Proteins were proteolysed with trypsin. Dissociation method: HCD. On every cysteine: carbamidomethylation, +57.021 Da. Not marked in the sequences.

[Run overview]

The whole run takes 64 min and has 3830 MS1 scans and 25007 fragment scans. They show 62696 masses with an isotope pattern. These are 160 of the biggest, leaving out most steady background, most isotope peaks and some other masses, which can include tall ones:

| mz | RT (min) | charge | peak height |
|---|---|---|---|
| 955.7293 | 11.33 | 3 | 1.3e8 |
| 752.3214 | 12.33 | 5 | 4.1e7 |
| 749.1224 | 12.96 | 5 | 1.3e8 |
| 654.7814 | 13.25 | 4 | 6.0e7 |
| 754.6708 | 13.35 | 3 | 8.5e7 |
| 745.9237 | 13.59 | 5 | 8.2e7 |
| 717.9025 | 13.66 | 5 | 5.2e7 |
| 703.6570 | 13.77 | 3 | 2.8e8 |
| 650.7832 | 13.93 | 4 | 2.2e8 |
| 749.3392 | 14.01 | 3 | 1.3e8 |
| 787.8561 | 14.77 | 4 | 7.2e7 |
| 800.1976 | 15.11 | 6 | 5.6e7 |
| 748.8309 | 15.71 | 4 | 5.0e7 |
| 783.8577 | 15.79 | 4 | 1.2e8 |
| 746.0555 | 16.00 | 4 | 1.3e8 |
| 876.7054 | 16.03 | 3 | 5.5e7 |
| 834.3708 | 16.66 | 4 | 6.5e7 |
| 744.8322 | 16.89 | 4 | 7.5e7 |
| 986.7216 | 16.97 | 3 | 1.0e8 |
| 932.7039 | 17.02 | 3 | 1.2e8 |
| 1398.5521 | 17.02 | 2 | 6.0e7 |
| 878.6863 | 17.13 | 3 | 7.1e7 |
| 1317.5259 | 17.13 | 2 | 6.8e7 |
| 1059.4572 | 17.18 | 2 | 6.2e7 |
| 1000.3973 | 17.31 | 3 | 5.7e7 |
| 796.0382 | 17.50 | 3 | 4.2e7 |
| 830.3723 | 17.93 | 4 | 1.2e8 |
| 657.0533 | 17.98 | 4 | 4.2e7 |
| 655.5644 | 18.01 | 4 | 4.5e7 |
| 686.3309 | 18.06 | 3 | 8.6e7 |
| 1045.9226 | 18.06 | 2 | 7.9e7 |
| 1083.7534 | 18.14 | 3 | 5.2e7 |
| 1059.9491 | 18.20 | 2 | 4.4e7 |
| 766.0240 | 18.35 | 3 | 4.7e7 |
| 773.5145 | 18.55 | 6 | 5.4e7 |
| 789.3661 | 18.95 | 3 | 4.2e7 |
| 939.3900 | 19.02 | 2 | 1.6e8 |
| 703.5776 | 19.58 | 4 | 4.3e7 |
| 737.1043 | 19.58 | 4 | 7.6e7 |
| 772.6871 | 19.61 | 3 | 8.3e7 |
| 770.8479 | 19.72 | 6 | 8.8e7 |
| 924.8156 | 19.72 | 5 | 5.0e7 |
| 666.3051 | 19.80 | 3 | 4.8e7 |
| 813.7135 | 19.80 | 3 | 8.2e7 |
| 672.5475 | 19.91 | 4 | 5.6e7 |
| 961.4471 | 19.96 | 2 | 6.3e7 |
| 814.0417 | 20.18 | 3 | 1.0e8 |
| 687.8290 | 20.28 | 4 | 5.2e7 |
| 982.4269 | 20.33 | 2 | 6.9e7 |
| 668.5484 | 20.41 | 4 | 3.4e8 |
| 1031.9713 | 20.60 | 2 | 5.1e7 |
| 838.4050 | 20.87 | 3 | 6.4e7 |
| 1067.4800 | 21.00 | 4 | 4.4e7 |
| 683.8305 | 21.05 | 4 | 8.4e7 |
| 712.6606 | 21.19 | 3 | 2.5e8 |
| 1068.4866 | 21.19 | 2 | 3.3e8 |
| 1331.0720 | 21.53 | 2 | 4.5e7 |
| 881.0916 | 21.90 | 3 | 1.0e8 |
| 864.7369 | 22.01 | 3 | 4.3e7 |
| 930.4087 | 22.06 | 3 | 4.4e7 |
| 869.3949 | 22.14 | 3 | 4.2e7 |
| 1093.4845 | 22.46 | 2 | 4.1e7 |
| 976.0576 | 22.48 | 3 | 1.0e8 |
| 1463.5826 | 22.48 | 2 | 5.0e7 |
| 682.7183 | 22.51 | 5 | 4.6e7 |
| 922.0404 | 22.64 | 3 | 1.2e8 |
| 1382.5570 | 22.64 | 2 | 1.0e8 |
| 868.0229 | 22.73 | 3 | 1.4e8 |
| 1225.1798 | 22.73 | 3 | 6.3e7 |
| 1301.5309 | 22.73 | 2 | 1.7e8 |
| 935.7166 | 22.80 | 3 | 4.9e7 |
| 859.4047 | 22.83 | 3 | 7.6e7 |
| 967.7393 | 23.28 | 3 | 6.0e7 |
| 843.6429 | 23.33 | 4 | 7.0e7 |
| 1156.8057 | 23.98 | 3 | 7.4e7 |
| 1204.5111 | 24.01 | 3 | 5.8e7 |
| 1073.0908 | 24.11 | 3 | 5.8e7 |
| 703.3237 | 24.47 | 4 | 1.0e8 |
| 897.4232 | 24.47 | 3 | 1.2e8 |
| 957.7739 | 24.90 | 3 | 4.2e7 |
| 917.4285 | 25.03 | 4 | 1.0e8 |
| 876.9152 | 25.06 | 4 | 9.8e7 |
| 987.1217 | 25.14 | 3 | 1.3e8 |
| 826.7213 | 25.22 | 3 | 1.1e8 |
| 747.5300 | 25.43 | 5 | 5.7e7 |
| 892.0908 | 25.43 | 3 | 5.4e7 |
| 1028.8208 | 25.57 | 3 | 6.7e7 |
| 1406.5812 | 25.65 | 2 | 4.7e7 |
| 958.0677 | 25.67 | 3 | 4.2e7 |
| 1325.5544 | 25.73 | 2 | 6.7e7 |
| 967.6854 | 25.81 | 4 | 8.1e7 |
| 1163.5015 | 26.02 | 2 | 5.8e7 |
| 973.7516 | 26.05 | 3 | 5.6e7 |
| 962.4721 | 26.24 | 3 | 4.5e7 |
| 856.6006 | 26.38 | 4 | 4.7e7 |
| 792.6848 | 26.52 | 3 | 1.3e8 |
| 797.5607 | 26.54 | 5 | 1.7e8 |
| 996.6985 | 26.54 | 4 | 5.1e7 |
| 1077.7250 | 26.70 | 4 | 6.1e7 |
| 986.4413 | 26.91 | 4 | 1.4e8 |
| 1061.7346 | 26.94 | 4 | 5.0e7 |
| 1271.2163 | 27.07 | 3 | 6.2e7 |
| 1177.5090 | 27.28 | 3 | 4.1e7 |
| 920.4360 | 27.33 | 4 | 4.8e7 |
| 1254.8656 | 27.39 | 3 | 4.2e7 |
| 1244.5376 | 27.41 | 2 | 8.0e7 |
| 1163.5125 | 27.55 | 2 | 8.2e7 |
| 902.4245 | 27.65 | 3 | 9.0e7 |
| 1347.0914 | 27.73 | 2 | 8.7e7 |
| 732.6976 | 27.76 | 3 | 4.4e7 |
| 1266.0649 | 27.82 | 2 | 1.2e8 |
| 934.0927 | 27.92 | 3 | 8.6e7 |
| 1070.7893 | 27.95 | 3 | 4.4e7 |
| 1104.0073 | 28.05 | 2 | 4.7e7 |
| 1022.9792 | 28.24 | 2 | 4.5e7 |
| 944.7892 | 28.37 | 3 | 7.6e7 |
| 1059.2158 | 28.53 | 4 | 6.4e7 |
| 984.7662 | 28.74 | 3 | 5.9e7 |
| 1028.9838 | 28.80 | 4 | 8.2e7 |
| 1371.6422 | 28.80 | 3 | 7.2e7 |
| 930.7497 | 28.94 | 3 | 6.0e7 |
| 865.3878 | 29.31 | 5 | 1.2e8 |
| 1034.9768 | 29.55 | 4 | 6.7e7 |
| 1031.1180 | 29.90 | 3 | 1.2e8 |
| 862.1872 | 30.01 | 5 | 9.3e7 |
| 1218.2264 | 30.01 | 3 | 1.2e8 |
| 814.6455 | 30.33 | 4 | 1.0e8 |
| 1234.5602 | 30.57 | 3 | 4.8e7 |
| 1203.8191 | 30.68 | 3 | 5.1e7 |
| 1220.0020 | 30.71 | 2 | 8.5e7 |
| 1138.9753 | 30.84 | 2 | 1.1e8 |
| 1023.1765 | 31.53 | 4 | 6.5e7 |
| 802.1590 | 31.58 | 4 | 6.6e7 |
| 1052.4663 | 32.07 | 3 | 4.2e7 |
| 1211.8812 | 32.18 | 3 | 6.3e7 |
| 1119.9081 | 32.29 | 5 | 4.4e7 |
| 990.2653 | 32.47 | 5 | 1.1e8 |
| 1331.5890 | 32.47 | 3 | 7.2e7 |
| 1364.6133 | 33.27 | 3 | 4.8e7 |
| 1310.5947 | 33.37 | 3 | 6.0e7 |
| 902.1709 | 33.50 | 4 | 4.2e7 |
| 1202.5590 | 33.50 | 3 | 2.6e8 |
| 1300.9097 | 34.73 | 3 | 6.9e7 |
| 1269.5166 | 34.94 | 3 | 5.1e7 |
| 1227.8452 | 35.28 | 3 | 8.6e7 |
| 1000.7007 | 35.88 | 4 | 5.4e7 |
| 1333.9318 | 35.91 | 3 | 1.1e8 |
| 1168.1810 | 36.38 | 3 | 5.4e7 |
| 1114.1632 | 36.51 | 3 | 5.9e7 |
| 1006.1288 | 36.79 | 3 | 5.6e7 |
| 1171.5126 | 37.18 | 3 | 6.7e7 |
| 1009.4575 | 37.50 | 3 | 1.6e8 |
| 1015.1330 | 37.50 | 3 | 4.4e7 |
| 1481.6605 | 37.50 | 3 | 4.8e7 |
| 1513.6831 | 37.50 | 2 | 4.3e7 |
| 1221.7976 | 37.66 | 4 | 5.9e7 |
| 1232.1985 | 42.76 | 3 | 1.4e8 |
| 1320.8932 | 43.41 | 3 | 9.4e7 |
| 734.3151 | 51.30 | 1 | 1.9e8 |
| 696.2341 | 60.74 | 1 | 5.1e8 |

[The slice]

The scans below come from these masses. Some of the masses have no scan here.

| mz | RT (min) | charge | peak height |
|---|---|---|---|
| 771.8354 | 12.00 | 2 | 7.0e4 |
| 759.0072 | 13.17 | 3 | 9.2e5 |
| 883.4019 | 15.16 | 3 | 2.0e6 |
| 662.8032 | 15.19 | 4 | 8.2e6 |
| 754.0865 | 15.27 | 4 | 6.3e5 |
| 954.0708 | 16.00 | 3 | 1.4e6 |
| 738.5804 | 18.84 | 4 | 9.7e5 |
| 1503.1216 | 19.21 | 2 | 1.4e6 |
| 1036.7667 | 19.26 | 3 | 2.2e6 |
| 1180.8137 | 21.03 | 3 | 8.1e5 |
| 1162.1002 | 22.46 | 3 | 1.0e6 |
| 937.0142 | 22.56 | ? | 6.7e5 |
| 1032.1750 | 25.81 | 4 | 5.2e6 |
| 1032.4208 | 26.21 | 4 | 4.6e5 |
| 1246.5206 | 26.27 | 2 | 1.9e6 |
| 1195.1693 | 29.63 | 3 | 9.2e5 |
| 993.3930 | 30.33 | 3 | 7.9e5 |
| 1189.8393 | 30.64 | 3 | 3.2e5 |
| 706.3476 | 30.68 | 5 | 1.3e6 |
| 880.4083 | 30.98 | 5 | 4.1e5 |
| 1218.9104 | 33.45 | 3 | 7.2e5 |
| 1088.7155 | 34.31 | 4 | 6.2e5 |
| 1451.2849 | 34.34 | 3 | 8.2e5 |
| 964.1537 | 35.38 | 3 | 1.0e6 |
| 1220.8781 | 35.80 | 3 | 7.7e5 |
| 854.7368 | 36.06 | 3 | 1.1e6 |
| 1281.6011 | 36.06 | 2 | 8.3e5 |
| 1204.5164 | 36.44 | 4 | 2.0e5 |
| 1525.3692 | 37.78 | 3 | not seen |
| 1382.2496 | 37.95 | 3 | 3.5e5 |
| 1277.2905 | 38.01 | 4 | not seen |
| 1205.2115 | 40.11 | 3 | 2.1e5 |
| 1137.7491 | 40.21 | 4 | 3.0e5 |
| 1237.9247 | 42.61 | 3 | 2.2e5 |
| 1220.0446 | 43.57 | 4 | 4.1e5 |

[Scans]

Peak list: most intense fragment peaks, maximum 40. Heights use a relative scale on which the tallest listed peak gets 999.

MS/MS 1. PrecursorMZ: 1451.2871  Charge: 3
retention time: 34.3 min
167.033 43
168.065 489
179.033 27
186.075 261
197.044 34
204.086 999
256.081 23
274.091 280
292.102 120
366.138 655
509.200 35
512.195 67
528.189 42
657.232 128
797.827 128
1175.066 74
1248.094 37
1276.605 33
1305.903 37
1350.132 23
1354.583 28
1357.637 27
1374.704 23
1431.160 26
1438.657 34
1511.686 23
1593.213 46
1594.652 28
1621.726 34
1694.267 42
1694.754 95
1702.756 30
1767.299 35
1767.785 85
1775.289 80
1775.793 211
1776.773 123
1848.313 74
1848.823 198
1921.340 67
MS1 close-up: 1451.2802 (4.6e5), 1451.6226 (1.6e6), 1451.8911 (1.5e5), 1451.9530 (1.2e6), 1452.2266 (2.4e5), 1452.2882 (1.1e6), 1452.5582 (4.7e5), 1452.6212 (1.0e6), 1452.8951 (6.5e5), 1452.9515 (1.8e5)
Explained peaks: none
Match: not identified

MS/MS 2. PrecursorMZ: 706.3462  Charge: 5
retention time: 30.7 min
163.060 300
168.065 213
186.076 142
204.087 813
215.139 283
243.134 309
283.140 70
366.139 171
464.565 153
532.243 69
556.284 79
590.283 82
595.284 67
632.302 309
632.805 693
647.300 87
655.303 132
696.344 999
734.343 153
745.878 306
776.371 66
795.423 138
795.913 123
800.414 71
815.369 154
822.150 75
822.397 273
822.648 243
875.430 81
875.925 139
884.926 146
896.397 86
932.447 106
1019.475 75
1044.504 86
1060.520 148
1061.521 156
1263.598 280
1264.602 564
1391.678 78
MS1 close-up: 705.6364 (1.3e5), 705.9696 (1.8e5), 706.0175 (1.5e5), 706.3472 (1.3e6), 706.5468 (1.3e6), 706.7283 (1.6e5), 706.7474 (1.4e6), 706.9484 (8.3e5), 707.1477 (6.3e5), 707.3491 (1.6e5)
Explained peaks:
1391.678: y12
696.344: y12^2
464.565: y12^3
745.878: y13^2 +V
875.430: y15^2 +CV
932.447: y16^2 +N
243.134: b2 +IE
776.371: b15^2
1019.475: b19^2
215.139: a2
283.140: PGQ internal
595.284: PSSSHV internal
875.925: y15^2 13C
Match: IEPSSSHVAEGQTLDLNCVVPGQAHAQVTW[Dioxidation]HK (confidence 30%)

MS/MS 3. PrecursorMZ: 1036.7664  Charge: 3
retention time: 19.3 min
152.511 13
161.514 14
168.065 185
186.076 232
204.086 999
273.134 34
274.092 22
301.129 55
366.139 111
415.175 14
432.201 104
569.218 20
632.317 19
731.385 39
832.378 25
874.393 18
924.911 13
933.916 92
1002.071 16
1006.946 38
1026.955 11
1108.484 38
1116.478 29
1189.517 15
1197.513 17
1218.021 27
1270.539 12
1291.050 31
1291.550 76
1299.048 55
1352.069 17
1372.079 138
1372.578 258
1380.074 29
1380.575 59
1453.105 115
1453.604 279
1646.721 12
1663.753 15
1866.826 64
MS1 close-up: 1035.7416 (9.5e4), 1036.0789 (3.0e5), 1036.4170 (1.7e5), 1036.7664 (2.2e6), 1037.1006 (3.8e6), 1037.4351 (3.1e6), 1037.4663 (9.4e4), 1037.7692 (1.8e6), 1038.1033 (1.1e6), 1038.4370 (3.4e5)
Explained peaks:
432.201: y3 +PCR
632.317: y5 +TV
731.385: y6 +V
301.129: b2 +HY
415.175: y3-17
1116.478: b10-17
273.134: a2
168.065: HexNAc-2H2O
186.076: HexNAc-H2O
204.086: HexNAc
366.139: HexHexNAc
832.378: Y0^2
933.916: Y1^2
1006.946: Y1+Fuc^2
1108.484: Y2+Fuc^2
1197.513: Y4^2
1663.753: Y0
1866.826: Y1
Match: HYTN[Glycan:HexNAc4Hex3Fuc1]SSQDVTVPCR (confidence 90%)

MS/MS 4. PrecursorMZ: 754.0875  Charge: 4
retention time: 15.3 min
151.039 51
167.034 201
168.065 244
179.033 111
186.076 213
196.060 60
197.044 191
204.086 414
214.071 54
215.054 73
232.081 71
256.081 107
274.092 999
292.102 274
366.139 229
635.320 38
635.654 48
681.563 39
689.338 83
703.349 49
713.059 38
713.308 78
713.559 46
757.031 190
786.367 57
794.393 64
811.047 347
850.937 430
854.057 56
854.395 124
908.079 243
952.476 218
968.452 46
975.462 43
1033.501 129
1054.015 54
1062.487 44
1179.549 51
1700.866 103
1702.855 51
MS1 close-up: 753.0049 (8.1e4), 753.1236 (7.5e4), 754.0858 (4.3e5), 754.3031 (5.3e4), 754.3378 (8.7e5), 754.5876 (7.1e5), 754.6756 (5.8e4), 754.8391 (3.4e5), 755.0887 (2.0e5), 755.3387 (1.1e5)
Explained peaks: none
Match: unknown

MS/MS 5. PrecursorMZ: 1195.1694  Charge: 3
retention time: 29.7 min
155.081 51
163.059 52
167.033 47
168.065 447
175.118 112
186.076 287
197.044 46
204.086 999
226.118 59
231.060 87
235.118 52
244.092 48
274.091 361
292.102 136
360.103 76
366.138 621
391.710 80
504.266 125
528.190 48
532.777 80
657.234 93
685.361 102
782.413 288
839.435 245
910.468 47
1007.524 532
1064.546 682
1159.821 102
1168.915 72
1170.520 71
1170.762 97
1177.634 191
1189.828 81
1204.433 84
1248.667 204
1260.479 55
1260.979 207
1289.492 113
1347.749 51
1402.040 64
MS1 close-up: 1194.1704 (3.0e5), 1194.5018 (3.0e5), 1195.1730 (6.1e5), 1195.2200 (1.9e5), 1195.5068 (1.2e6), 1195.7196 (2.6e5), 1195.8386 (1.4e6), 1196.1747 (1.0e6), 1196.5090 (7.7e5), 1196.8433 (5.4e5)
Explained peaks:
175.118: y1 +R
685.361: y7
782.413: y8 +P
391.710: y8^2
839.435: y9 +G
910.468: y10 +A
1007.524: y11 +P
504.266: y11^2
1064.546: y12 +G
532.777: y12^2
1177.634: y13 +L
1248.667: y14 +A
231.060: b2 +DD
360.103: b3 +E
1260.479: b22^2
155.081: GP internal
226.118: GPA internal
244.092: NE internal
Match: DDESCPDLP[Oxidation]HSCSCSETNEVALGPAGPP[Oxidation]GGP[Oxidation]GLR (confidence 15%); or DDESCP[Oxidation]DLPHSCSCSETNEVALGPAGPP[Oxidation]GGP[Oxidation]GLR (confidence 15%)

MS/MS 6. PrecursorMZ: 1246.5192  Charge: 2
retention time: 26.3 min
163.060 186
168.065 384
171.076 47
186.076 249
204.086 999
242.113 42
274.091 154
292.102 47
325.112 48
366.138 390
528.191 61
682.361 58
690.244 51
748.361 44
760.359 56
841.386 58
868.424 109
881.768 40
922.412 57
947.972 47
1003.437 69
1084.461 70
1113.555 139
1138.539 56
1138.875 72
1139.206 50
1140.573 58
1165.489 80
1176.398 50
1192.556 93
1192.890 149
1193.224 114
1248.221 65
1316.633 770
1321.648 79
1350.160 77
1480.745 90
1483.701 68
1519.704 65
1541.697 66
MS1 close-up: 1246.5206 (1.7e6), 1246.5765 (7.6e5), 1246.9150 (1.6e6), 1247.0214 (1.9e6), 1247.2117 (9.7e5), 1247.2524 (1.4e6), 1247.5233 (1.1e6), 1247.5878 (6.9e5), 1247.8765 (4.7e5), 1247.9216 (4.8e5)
Explained peaks: none
Match: not identified

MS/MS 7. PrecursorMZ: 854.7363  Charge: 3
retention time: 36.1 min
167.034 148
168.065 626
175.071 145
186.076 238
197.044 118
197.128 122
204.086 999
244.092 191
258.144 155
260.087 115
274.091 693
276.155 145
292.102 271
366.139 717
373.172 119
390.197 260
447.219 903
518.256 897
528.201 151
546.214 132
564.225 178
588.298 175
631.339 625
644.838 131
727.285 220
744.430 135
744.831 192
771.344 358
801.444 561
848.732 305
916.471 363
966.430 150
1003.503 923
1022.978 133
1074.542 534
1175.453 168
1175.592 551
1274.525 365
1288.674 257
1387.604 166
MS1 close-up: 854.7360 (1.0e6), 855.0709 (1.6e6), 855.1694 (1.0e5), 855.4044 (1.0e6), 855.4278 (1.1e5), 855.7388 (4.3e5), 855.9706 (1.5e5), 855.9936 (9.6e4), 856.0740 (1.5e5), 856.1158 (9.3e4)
Explained peaks:
276.155: y2 +EK
390.197: y3 +N
447.219: y4 +G
518.256: y5 +A
631.339: y6 +L
744.430: y7 +L
801.444: y8 +G
916.471: y9 +D
1003.503: y10 +S
1074.542: y11 +A
1175.592: y12 +T
588.298: y12^2
1288.674: y13 +L
644.838: y13^2
175.071: b2 +SS
564.225: b7
727.285: b8 +Y
1175.453: b14
1274.525: b15 +V
1387.604: b16 +L
258.144: y2-18
373.172: y3-17
244.092: b3-18
546.214: b7-18
848.732: prec-18^3
260.087: SDG internal
Match: SSSSSGAYGGGYGGVLTASDGLLAGNEK (confidence 99%)

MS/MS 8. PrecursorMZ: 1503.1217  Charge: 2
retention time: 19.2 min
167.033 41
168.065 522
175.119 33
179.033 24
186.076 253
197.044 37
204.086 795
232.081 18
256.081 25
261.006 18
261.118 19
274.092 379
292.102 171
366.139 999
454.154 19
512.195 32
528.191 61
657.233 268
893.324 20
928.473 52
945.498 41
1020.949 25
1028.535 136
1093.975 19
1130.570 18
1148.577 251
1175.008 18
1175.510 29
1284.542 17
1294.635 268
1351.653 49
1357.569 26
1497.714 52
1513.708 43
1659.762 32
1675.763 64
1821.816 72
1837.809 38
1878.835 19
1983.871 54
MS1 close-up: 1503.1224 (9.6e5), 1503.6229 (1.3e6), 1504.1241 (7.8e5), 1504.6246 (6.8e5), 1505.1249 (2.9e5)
Explained peaks: none
Match: unassigned

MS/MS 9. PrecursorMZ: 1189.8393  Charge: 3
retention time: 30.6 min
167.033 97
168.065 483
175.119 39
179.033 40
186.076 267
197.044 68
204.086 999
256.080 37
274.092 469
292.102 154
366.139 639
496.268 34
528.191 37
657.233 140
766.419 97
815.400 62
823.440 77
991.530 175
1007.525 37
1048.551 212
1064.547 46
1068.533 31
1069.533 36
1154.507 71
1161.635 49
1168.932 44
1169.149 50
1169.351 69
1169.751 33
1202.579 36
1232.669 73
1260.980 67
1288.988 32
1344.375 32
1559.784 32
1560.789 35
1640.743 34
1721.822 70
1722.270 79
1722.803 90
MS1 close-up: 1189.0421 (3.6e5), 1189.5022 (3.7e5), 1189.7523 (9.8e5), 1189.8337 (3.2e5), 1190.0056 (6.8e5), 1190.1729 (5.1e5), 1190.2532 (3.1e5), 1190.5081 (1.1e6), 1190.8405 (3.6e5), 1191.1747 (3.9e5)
Explained peaks:
175.119: y1 +R
766.419: y8
823.440: y9 +G
991.530: y11 +PA
496.268: y11^2
1048.551: y12 +G
1161.635: y13 +L
1232.669: y14 +A
1288.988: b23^2
Match: DDESCPDLP[Oxidation]HSCSCSETNEVALGPAGPP[Oxidation]GGPGLR (confidence 10%); or DDESCP[Oxidation]DLPHSCSCSETNEVALGPAGPP[Oxidation]GGPGLR (confidence 10%); or DDESCP[Oxidation]DLPHSCSCSETNEVALGPAGPPGGP[Oxidation]GLR (confidence 10%); or DDESCPDLP[Oxidation]HSCSCSETNEVALGPAGPPGGP[Oxidation]GLR (confidence 10%)

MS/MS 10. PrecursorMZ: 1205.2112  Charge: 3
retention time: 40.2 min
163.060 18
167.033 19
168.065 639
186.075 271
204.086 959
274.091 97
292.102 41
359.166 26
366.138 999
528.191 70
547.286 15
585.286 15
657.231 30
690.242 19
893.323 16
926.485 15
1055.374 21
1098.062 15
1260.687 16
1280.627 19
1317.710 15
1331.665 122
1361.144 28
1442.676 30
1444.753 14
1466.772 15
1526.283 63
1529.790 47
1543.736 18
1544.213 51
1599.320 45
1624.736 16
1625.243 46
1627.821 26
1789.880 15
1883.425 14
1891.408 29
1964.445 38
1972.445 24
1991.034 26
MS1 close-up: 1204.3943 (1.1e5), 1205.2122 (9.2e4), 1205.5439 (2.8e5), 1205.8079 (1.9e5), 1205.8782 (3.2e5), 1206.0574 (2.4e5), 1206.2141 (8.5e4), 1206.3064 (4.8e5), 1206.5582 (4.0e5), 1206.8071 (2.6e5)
Explained peaks: none
Match: unidentified

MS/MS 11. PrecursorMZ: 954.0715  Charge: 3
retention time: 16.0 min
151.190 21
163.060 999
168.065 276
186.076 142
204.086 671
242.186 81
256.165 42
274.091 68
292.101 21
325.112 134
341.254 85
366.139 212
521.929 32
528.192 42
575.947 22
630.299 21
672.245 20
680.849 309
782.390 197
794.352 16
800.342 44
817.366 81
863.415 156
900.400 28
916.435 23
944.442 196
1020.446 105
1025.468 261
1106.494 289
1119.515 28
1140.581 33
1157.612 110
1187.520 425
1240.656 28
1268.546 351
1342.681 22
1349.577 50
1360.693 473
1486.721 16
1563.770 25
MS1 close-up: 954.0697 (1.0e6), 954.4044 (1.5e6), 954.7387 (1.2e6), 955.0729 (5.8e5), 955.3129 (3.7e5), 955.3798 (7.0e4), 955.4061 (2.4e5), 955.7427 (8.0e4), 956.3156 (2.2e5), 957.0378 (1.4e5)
Explained peaks:
817.366: y7
916.435: y8 +V
242.186: b2 +LK
341.254: b3 +V
800.342: y7-17
168.065: HexNAc-2H2O
186.076: HexNAc-H2O
204.086: HexNAc
366.139: HexHexNAc
521.929: Y2^3
528.192: Hex2HexNAc
575.947: Y3^3
680.849: Y1^2
782.390: Y2^2
863.415: Y3^2
944.442: Y4^2
1025.468: Y5^2
1157.612: Y0
1360.693: Y1
1563.770: Y2
Match: LKVPESENNK with an N-glycan of about 1703 Da, composition not settled (confidence 90%)

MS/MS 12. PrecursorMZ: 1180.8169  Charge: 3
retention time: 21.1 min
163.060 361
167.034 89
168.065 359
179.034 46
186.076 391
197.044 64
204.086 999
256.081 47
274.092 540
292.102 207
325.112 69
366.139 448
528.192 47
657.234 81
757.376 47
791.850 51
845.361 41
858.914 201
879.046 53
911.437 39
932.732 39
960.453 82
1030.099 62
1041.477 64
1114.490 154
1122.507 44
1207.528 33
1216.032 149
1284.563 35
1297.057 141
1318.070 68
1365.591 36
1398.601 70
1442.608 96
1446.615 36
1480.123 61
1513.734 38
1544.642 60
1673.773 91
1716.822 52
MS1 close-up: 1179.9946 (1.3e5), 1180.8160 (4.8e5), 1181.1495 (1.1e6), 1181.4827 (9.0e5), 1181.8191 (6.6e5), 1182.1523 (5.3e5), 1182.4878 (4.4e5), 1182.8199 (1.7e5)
Explained peaks: none
Match: no peptide assigned

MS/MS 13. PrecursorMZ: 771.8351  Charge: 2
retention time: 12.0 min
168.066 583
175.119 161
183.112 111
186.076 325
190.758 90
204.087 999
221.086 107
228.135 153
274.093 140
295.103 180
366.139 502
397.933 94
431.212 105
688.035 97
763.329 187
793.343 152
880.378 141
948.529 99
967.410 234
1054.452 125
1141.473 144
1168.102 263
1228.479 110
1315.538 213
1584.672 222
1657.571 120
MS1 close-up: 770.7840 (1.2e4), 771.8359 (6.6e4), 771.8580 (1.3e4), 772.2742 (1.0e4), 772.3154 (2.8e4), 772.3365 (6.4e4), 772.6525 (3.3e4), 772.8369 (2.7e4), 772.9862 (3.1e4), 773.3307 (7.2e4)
Explained peaks:
175.119: y1 +R
793.343: y7
880.378: y8 +S
967.410: y9 +S
1141.473: y11 +SS
1315.538: y13 +SS
228.135: b2 +LN
763.329: prec-17^2
Match: LNSSSSSSSNSSNER (confidence 99%)

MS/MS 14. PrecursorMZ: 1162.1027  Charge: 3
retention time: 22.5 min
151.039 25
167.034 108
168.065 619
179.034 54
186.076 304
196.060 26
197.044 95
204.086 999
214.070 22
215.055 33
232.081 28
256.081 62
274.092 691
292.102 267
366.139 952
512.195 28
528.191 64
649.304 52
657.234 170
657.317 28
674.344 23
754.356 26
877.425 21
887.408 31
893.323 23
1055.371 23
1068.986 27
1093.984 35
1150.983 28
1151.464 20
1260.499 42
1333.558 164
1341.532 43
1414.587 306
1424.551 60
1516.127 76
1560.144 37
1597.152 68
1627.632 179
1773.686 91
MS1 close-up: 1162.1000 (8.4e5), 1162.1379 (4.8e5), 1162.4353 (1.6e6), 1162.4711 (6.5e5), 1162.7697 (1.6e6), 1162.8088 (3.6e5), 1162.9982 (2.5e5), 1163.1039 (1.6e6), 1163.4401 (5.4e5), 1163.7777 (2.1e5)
Explained peaks: none
Match: no peptide assigned

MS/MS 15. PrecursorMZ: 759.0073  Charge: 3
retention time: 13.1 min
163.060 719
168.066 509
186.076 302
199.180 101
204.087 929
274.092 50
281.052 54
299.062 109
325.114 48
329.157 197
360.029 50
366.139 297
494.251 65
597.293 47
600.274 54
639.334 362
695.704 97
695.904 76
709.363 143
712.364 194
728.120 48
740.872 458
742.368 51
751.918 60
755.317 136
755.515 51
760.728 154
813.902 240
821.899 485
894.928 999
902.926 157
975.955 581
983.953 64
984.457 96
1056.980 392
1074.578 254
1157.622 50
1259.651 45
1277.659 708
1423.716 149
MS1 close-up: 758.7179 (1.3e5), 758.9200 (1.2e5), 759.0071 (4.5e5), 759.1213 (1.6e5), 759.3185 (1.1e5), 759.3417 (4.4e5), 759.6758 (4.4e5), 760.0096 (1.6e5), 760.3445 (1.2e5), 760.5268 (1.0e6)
Explained peaks: none
Match: no confident match

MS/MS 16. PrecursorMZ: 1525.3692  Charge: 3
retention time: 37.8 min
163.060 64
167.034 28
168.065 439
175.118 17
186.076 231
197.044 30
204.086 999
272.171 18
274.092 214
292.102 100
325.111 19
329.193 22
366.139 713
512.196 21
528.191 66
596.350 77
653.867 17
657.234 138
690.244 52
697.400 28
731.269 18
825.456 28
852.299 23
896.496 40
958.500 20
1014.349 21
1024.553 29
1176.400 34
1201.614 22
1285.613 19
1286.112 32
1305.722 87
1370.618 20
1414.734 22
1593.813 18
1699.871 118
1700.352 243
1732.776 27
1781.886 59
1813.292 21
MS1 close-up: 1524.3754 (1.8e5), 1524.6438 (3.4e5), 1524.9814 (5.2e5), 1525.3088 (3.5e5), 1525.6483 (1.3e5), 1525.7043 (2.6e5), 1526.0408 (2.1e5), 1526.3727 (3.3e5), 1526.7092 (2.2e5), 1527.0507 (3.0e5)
Explained peaks: none
Match: no peptide assigned

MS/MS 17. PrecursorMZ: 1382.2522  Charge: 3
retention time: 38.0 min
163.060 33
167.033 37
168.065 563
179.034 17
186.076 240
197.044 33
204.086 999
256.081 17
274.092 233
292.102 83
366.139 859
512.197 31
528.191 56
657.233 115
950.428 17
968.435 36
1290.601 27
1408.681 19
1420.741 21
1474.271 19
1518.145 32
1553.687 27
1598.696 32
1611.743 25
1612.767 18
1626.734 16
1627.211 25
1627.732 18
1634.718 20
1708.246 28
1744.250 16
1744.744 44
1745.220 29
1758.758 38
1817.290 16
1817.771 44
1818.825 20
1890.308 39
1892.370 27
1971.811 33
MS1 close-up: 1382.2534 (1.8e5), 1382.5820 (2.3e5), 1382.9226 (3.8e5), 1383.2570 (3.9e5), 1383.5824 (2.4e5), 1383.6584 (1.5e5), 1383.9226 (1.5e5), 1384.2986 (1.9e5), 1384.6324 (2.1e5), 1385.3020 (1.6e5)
Explained peaks: none
Match: unassigned

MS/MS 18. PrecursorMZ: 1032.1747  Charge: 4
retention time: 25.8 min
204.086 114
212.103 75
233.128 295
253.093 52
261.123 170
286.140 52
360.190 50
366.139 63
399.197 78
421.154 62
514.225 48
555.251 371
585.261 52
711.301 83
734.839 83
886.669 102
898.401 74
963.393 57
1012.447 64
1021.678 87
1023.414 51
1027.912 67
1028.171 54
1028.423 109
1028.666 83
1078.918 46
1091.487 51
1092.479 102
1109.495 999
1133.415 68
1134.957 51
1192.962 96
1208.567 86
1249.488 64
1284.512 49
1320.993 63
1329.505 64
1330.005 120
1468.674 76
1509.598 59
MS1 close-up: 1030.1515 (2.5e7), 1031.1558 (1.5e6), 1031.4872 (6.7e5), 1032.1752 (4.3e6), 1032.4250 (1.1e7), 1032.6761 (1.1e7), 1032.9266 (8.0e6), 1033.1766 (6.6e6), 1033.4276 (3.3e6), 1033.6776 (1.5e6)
Explained peaks:
399.197: y3 +HDK
514.225: y4 +D
585.261: y5 +A
898.401: y8 +ANQ
1012.447: y9 +N
1109.495: y10 +P
555.251: y10^2
1208.567: y11 +V
1468.674: y13 +PY
734.839: y13^2
286.140: b3 +IGD
1133.415: b10
1134.957: b20^2
1249.488: b22^2 +DN
1329.505: b23^2 +C
1091.487: y10-18
1320.993: b23-17^2
1027.912: prec-17^4
212.103: PN internal
233.128: PY-28 internal
253.093: DH internal
261.123: PY internal
360.190: PYV internal
421.154: CPY internal
1028.171: prec-17^4 13C
1028.423: prec-17^4 13C2
1028.666: prec-17^4 13C3
1330.005: b23^2 13C
Match: IGDTCDNNQDIDEDGHQNNLDNCPYVPNANQADHDK (confidence 90%)

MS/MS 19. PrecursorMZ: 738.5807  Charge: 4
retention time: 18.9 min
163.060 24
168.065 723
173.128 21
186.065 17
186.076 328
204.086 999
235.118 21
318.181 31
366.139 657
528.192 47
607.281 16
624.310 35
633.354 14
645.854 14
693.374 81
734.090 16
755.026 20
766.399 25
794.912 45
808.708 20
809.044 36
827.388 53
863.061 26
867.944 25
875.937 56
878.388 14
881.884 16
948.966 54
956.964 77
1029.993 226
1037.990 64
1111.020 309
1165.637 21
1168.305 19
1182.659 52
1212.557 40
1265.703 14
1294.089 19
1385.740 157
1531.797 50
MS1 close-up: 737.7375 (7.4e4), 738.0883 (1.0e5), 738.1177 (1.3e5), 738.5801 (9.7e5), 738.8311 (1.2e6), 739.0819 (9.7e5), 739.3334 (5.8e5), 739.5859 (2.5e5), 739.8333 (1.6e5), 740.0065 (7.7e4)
Explained peaks:
624.310: y5
318.181: b3 +IGF
607.281: y5-17
168.065: HexNAc-2H2O
186.076: HexNAc-H2O
204.086: HexNAc
366.139: HexHexNAc
528.192: Hex2HexNAc
693.374: Y1^2
766.399: Y1+Fuc^2
794.912: Y2^2
867.944: Y2+Fuc^2
875.937: Y3^2
956.964: Y4^2
1037.990: Y5^2
1182.659: Y0
1385.740: Y1
1531.797: Y1+Fuc
235.118: PH internal
Match: IGFLKPHEN[Glycan:HexNAc4Hex5Fuc1]K (confidence 90%)

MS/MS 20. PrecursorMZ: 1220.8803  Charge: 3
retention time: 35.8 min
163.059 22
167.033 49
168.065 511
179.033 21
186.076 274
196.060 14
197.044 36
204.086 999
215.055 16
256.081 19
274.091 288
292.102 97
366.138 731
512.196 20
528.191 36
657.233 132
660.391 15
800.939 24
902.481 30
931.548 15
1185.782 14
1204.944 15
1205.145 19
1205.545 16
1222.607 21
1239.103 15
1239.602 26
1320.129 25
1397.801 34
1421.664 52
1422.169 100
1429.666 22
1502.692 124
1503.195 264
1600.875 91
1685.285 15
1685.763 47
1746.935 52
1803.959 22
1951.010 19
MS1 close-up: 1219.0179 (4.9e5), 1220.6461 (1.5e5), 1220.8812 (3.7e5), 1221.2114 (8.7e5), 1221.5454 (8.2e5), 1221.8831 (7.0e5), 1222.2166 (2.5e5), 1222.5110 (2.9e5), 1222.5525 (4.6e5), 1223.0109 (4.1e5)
Explained peaks: none
Match: none found

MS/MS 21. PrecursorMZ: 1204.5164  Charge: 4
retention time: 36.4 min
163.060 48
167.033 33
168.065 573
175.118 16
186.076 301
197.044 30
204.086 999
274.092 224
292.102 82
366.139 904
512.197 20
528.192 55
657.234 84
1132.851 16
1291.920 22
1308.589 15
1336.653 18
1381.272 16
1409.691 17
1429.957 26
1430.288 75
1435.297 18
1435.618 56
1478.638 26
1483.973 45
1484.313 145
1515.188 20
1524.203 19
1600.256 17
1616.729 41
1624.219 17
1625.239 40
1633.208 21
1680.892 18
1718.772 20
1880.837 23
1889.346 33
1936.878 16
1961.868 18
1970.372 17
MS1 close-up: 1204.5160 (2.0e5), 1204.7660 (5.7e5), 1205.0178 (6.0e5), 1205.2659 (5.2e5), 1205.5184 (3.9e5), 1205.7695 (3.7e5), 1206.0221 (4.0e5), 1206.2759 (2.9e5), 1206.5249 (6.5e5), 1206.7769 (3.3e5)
Explained peaks: none
Match: no confident match

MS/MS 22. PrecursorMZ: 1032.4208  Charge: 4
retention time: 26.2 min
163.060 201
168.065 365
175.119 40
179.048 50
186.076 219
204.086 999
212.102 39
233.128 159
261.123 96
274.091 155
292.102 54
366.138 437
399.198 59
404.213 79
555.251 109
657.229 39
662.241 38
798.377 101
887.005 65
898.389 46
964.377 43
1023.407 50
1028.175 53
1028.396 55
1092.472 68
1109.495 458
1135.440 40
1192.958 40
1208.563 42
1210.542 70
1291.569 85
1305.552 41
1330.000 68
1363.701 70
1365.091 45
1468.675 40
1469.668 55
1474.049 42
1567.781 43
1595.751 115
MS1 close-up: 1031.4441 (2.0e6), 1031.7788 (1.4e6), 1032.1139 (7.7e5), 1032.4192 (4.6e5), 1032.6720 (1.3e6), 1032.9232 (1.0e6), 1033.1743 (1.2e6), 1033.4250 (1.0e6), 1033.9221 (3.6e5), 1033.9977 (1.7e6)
Explained peaks:
399.198: y3 +HDK
898.389: y8
1109.495: y10 +PN
555.251: y10^2
1208.563: y11 +V
1468.675: y13 +PY
662.241: b6
964.377: b17^2
1135.440: b20^2 +N[Deamidated]NL
1192.958: b21^2 +D
1330.000: b23^2 +NC
1092.472: y10-17
1469.668: y13 13C
Match: IGDTCDNNQDIDEDGHQN[Deamidated]NLDNCPYVPNANQADHDK (confidence 20%); or IGDTCDNNQDIDEDGHQNN[Deamidated]LDNCPYVPNANQADHDK (confidence 20%); or IGDTCDNN[Deamidated]QDIDEDGHQNNLDNCPYVPNANQADHDK (confidence 20%); or IGDTCDN[Deamidated]NQDIDEDGHQNNLDNCPYVPNANQADHDK (confidence 20%)

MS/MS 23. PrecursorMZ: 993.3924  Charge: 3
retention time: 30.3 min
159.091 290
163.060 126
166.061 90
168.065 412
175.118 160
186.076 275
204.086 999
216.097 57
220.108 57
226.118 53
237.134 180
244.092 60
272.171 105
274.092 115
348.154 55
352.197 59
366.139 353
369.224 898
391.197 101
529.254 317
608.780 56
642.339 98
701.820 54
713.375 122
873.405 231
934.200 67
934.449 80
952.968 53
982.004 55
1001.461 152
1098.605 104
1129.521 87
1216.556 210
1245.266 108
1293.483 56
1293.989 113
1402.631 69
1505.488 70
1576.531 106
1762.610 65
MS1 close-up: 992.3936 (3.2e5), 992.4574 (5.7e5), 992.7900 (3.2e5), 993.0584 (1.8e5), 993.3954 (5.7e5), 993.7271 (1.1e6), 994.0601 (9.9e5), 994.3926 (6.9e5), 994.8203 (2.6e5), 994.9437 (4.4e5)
Explained peaks:
175.118: y1 +R
272.171: y2 +P
369.224: y3 +P
529.254: y4 +C
642.339: y5 +L
713.375: y6 +A
873.405: y7 +C
1001.461: y8 +Q
1129.521: y9 +Q
1216.556: y10 +S
608.780: y10^2
1402.631: y11 +W
701.820: y11^2
1505.488: b12
1576.531: b13 +A
1762.610: b14 +W
352.197: y3-17
348.154: b3-18
216.097: SQ internal
244.092: QD internal
159.091: Imm-W
Match: TTYTECCCQDGEAWSQQCALCPPR (confidence 99%)

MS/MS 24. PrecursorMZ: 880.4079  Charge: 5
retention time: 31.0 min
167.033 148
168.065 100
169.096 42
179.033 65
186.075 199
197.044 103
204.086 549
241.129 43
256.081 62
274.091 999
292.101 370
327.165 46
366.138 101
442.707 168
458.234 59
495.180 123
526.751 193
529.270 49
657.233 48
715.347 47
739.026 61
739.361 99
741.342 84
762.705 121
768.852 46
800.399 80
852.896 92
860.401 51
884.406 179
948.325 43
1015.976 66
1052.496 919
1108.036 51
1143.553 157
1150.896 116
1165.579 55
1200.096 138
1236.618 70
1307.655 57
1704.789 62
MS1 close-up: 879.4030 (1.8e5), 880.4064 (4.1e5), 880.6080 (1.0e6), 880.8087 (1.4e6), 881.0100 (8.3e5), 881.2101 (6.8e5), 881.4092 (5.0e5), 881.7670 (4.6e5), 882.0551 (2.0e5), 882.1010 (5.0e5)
Explained peaks: none
Match: unidentified

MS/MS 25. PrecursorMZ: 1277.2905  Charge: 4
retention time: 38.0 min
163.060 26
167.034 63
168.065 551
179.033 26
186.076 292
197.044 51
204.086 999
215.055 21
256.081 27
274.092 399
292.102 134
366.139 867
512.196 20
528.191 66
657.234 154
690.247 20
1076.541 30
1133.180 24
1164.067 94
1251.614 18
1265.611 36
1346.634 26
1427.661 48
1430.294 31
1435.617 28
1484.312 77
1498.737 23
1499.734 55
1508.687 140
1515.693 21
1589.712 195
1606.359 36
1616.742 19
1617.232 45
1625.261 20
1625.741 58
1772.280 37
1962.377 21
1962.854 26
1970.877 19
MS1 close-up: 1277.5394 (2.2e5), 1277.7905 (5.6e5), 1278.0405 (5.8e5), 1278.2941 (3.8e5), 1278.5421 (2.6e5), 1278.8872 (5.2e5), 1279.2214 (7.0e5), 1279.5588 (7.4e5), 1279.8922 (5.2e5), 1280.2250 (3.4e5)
Explained peaks: none
Match: no peptide assigned

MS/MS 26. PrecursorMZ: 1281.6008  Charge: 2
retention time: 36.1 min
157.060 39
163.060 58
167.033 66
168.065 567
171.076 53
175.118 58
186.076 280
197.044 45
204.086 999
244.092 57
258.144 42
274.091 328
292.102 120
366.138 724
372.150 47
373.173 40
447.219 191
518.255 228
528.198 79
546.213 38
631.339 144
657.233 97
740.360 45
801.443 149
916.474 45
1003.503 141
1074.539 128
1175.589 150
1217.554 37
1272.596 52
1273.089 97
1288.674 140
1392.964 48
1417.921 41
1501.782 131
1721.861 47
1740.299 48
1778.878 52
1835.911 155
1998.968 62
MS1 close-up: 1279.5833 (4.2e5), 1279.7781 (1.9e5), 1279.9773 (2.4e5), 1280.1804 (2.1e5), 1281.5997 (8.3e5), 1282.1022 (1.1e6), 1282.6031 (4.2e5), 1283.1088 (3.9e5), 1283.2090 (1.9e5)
The same neutral mass as scan 7, in a different charge state and at about the same time. Recurring here: scan 7's y5, y6, y8, y9, y10, y11, y12 and y13.
Explained peaks:
447.219: y4
518.255: y5 +A
631.339: y6 +L
801.443: y8 +GL
916.474: y9 +D
1003.503: y10 +S
1074.539: y11 +A
1175.589: y12 +T
1288.674: y13 +L
1501.782: y16 +GGV
1721.861: y18 +GY
1778.878: y19 +G
1835.911: y20 +G
1998.968: y21 +Y
258.144: y2-18
373.173: y3-17
157.060: b2-18
244.092: b3-18
546.213: b7-18
1272.596: prec-18^2
1273.089: prec-17^2
372.150: AGNE internal
Match: SSSSSGAYGGGYGGVLTASDGLLAGNEK (confidence 99%)

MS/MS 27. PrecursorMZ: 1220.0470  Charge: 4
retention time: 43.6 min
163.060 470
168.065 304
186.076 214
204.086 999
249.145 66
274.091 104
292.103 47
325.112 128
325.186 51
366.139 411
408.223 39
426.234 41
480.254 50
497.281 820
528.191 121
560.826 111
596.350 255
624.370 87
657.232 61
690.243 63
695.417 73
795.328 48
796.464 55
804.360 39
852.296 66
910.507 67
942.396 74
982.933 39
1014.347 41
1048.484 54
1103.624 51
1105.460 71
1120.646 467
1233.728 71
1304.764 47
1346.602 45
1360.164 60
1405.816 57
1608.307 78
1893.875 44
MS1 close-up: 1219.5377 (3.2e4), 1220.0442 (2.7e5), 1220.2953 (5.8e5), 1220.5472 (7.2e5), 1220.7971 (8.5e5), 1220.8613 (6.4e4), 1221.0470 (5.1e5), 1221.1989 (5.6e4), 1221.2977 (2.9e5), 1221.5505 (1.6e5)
Explained peaks: none
Match: unidentified

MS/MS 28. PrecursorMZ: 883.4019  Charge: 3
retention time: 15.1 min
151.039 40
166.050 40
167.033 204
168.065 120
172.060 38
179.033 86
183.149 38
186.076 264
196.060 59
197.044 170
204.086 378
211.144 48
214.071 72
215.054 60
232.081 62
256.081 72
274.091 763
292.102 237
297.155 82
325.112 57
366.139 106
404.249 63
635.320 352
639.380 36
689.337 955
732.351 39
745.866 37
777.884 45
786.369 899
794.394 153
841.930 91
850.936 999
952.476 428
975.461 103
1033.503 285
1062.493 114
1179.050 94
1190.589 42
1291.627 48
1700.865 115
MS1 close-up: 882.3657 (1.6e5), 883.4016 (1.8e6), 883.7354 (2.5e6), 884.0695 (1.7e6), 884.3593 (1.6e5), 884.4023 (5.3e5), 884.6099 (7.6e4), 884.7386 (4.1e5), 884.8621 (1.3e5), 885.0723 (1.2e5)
Explained peaks:
404.249: y3 +KEK
975.461: y8
1062.493: y9 +S
1190.589: y10 +K
1291.627: y11 +T
745.866: y13^2 +AQ
794.394: y14^2 +P
211.144: b2 +IP
639.380: b6
777.884: b14^2
183.149: a2
168.065: HexNAc-2H2O
186.076: HexNAc-H2O
204.086: HexNAc
274.091: NeuAc-H2O
292.102: NeuAc
366.139: HexHexNAc
635.320: Y1^3
850.936: Y0^2
952.476: Y1^2
1700.865: Y0
297.155: PAQ internal
Match: IPAQTKSPEETDKEK with O-linked sugar of composition HexNAc1Hex1NeuAc2 (+947.323 Da); the site is not settled (confidence 90%)

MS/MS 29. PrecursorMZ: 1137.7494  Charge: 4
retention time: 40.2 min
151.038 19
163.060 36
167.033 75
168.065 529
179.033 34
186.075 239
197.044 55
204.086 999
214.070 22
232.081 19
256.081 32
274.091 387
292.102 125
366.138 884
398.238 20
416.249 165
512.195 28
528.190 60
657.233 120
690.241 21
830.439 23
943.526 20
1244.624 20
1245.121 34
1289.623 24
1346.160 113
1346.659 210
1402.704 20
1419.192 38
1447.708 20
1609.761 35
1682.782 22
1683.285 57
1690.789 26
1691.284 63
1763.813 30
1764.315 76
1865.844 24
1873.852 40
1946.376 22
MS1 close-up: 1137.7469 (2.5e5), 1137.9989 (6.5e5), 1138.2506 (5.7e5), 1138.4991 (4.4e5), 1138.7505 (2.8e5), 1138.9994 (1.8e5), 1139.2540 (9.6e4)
Explained peaks:
416.249: y4
830.439: b8
943.526: b9 +L
1289.623: b12 +GCE
1402.704: b13 +L
398.238: y4-18
168.065: HexNAc-2H2O
186.075: HexNAc-H2O
204.086: HexNAc
274.091: NeuAc-H2O
292.102: NeuAc
366.138: HexHexNAc
512.195: HexHexNAcFuc
528.190: Hex2HexNAc
657.233: HexHexNAcNeuAc
1244.624: Y0^2
1346.160: Y1^2
1419.192: Y1+Fuc^2
1447.708: Y2^2
1609.761: Y4^2
1690.789: Y5^2
1245.121: Y0^2 13C
1346.659: Y1^2 13C
1691.284: Y5^2 13C
Match: GPYTLQGLLGCELGPDN[Glycan:HexNAc4Hex5Fuc1NeuAc1]TSVPTAK (confidence 90%)

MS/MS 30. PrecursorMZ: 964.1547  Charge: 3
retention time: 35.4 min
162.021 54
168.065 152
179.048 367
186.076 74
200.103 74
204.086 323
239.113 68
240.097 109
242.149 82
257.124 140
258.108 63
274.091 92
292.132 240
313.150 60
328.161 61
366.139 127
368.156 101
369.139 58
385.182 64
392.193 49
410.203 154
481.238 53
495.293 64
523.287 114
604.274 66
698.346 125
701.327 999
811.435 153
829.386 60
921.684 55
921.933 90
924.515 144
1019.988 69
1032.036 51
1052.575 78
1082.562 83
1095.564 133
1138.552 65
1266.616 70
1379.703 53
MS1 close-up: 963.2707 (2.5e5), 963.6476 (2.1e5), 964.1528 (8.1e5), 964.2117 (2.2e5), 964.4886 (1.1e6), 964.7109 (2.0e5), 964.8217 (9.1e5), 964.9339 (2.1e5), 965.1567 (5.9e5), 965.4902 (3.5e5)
Explained peaks:
179.048: y1 +C
292.132: y2 +L
604.274: y5 +PSQ
701.327: y6 +P
829.386: y7 +Q
200.103: b2 +AQ
328.161: b3 +Q
698.346: b6 +EQL
811.435: b7 +L
924.515: b8 +L
1052.575: b9 +Q
240.097: QE-18 internal
242.149: QL internal
257.124: QQ internal
258.108: QE internal
313.150: PSQ internal
385.182: QQQ internal
410.203: QPPS internal
523.287: PPSQL internal
Match: AQQEQLLLQKQLQQQQQQPPSQLC (confidence 90%)

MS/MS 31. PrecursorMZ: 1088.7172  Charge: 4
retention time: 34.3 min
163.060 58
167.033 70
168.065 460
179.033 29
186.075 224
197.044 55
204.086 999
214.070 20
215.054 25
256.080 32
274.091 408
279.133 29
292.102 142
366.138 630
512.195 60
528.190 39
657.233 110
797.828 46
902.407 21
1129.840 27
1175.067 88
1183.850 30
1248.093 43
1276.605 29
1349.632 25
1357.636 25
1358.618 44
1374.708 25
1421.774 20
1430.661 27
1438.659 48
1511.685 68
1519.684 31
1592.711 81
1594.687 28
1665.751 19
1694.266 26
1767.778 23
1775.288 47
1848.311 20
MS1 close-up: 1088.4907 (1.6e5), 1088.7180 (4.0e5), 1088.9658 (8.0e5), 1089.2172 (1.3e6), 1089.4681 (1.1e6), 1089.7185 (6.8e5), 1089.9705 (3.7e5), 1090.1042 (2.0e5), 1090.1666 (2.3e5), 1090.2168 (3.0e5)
Explained peaks: none
Match: none found

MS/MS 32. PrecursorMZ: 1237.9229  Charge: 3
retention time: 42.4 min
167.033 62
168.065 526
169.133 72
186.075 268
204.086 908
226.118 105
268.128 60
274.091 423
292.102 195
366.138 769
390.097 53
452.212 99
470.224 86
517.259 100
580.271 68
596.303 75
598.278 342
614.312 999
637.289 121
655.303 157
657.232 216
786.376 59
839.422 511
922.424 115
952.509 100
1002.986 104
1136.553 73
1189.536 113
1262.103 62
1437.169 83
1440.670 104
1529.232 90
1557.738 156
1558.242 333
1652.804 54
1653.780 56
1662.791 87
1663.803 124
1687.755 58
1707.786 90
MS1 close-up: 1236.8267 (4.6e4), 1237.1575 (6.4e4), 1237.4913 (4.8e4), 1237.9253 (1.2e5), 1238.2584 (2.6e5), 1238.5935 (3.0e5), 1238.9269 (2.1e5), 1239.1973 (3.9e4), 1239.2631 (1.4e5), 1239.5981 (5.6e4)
Explained peaks:
517.259: y4
614.312: y5 +P
839.422: y7 +PQ
952.509: y8 +L
1652.804: y14
1002.986: y18^2
1136.553: y21^2 +PP[Oxidation]G
1262.103: y24^2 +PPG
1529.232: y30^2
1557.738: y31^2 +G
598.278: b7
655.303: b8 +G
922.424: b11 +PP[Oxidation]G
1189.536: b14 +PP[Oxidation]G
1440.670: b17 +PPG
1707.786: b20 +PP[Oxidation]G
596.303: y5-18
580.271: b7-18
637.289: b8-18
226.118: PQ internal
268.128: GPP[Oxidation] internal
452.212: P[Oxidation]GPPS internal
1558.242: y31^2 13C
Match: TGDAGPVGPP[Oxidation]GPP[Oxidation]GPPGPP[Oxidation]GPPSAGFDFSFLPQPP[Oxidation]QEK (confidence 25%)

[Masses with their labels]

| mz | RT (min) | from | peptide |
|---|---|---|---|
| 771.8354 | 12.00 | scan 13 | LNSSSSSSSNSSNER |
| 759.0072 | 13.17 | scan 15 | not assigned |
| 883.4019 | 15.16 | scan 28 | IPAQTKSPEETDKEK, carrying O-linked sugar of composition HexNAc1Hex1NeuAc2 (+947.323 Da) at an undetermined site |
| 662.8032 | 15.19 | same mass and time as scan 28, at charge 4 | IPAQTKSPEETDKEK with O-linked sugar of composition HexNAc1Hex1NeuAc2 (+947.323 Da); the site is not settled |
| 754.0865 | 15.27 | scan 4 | not assigned |
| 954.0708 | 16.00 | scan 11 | LKVPESENNK plus an N-glycan near 1703 Da; its composition is open |
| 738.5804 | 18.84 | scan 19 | IGFLKPHEN[Glycan:HexNAc4Hex5Fuc1]K |
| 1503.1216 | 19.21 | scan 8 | not assigned |
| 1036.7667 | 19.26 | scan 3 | HYTN[Glycan:HexNAc4Hex3Fuc1]SSQDVTVPCR |
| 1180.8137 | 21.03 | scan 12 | not assigned |
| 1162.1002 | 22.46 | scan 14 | not assigned |
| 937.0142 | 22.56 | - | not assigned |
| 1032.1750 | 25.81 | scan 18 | IGDTCDNNQDIDEDGHQNNLDNCPYVPNANQADHDK |
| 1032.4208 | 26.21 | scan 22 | IGDTCDNNQDIDEDGHQN[Deamidated]NLDNCPYVPNANQADHDK (only a guess) |
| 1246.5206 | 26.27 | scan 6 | not assigned |
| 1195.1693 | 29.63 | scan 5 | DDESCPDLP[Oxidation]HSCSCSETNEVALGPAGPP[Oxidation]GGP[Oxidation]GLR (only a guess) |
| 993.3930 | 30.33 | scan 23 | TTYTECCCQDGEAWSQQCALCPPR |
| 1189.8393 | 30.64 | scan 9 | DDESCPDLP[Oxidation]HSCSCSETNEVALGPAGPP[Oxidation]GGPGLR (only a guess) |
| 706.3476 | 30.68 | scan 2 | IEPSSSHVAEGQTLDLNCVVPGQAHAQVTW[Dioxidation]HK (only a guess) |
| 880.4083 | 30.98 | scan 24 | not assigned |
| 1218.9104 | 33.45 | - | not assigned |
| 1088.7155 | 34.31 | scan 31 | not assigned |
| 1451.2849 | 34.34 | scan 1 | not assigned |
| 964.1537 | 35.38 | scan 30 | AQQEQLLLQKQLQQQQQQPPSQLC |
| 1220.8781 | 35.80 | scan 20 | not assigned |
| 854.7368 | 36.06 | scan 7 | SSSSSGAYGGGYGGVLTASDGLLAGNEK |
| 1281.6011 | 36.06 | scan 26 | SSSSSGAYGGGYGGVLTASDGLLAGNEK |
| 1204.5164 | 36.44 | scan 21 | not assigned |
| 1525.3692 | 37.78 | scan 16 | not assigned |
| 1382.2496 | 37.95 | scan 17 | not assigned |
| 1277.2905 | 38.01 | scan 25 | not assigned |
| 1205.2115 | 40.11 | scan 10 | not assigned |
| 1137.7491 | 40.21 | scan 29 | GPYTLQGLLGCELGPDN[Glycan:HexNAc4Hex5Fuc1NeuAc1]TSVPTAK |
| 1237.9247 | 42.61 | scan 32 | TGDAGPVGPP[Oxidation]GPP[Oxidation]GPPGPP[Oxidation]GPPSAGFDFSFLPQPP[Oxidation]QEK (only a guess) |
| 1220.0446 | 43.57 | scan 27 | not assigned |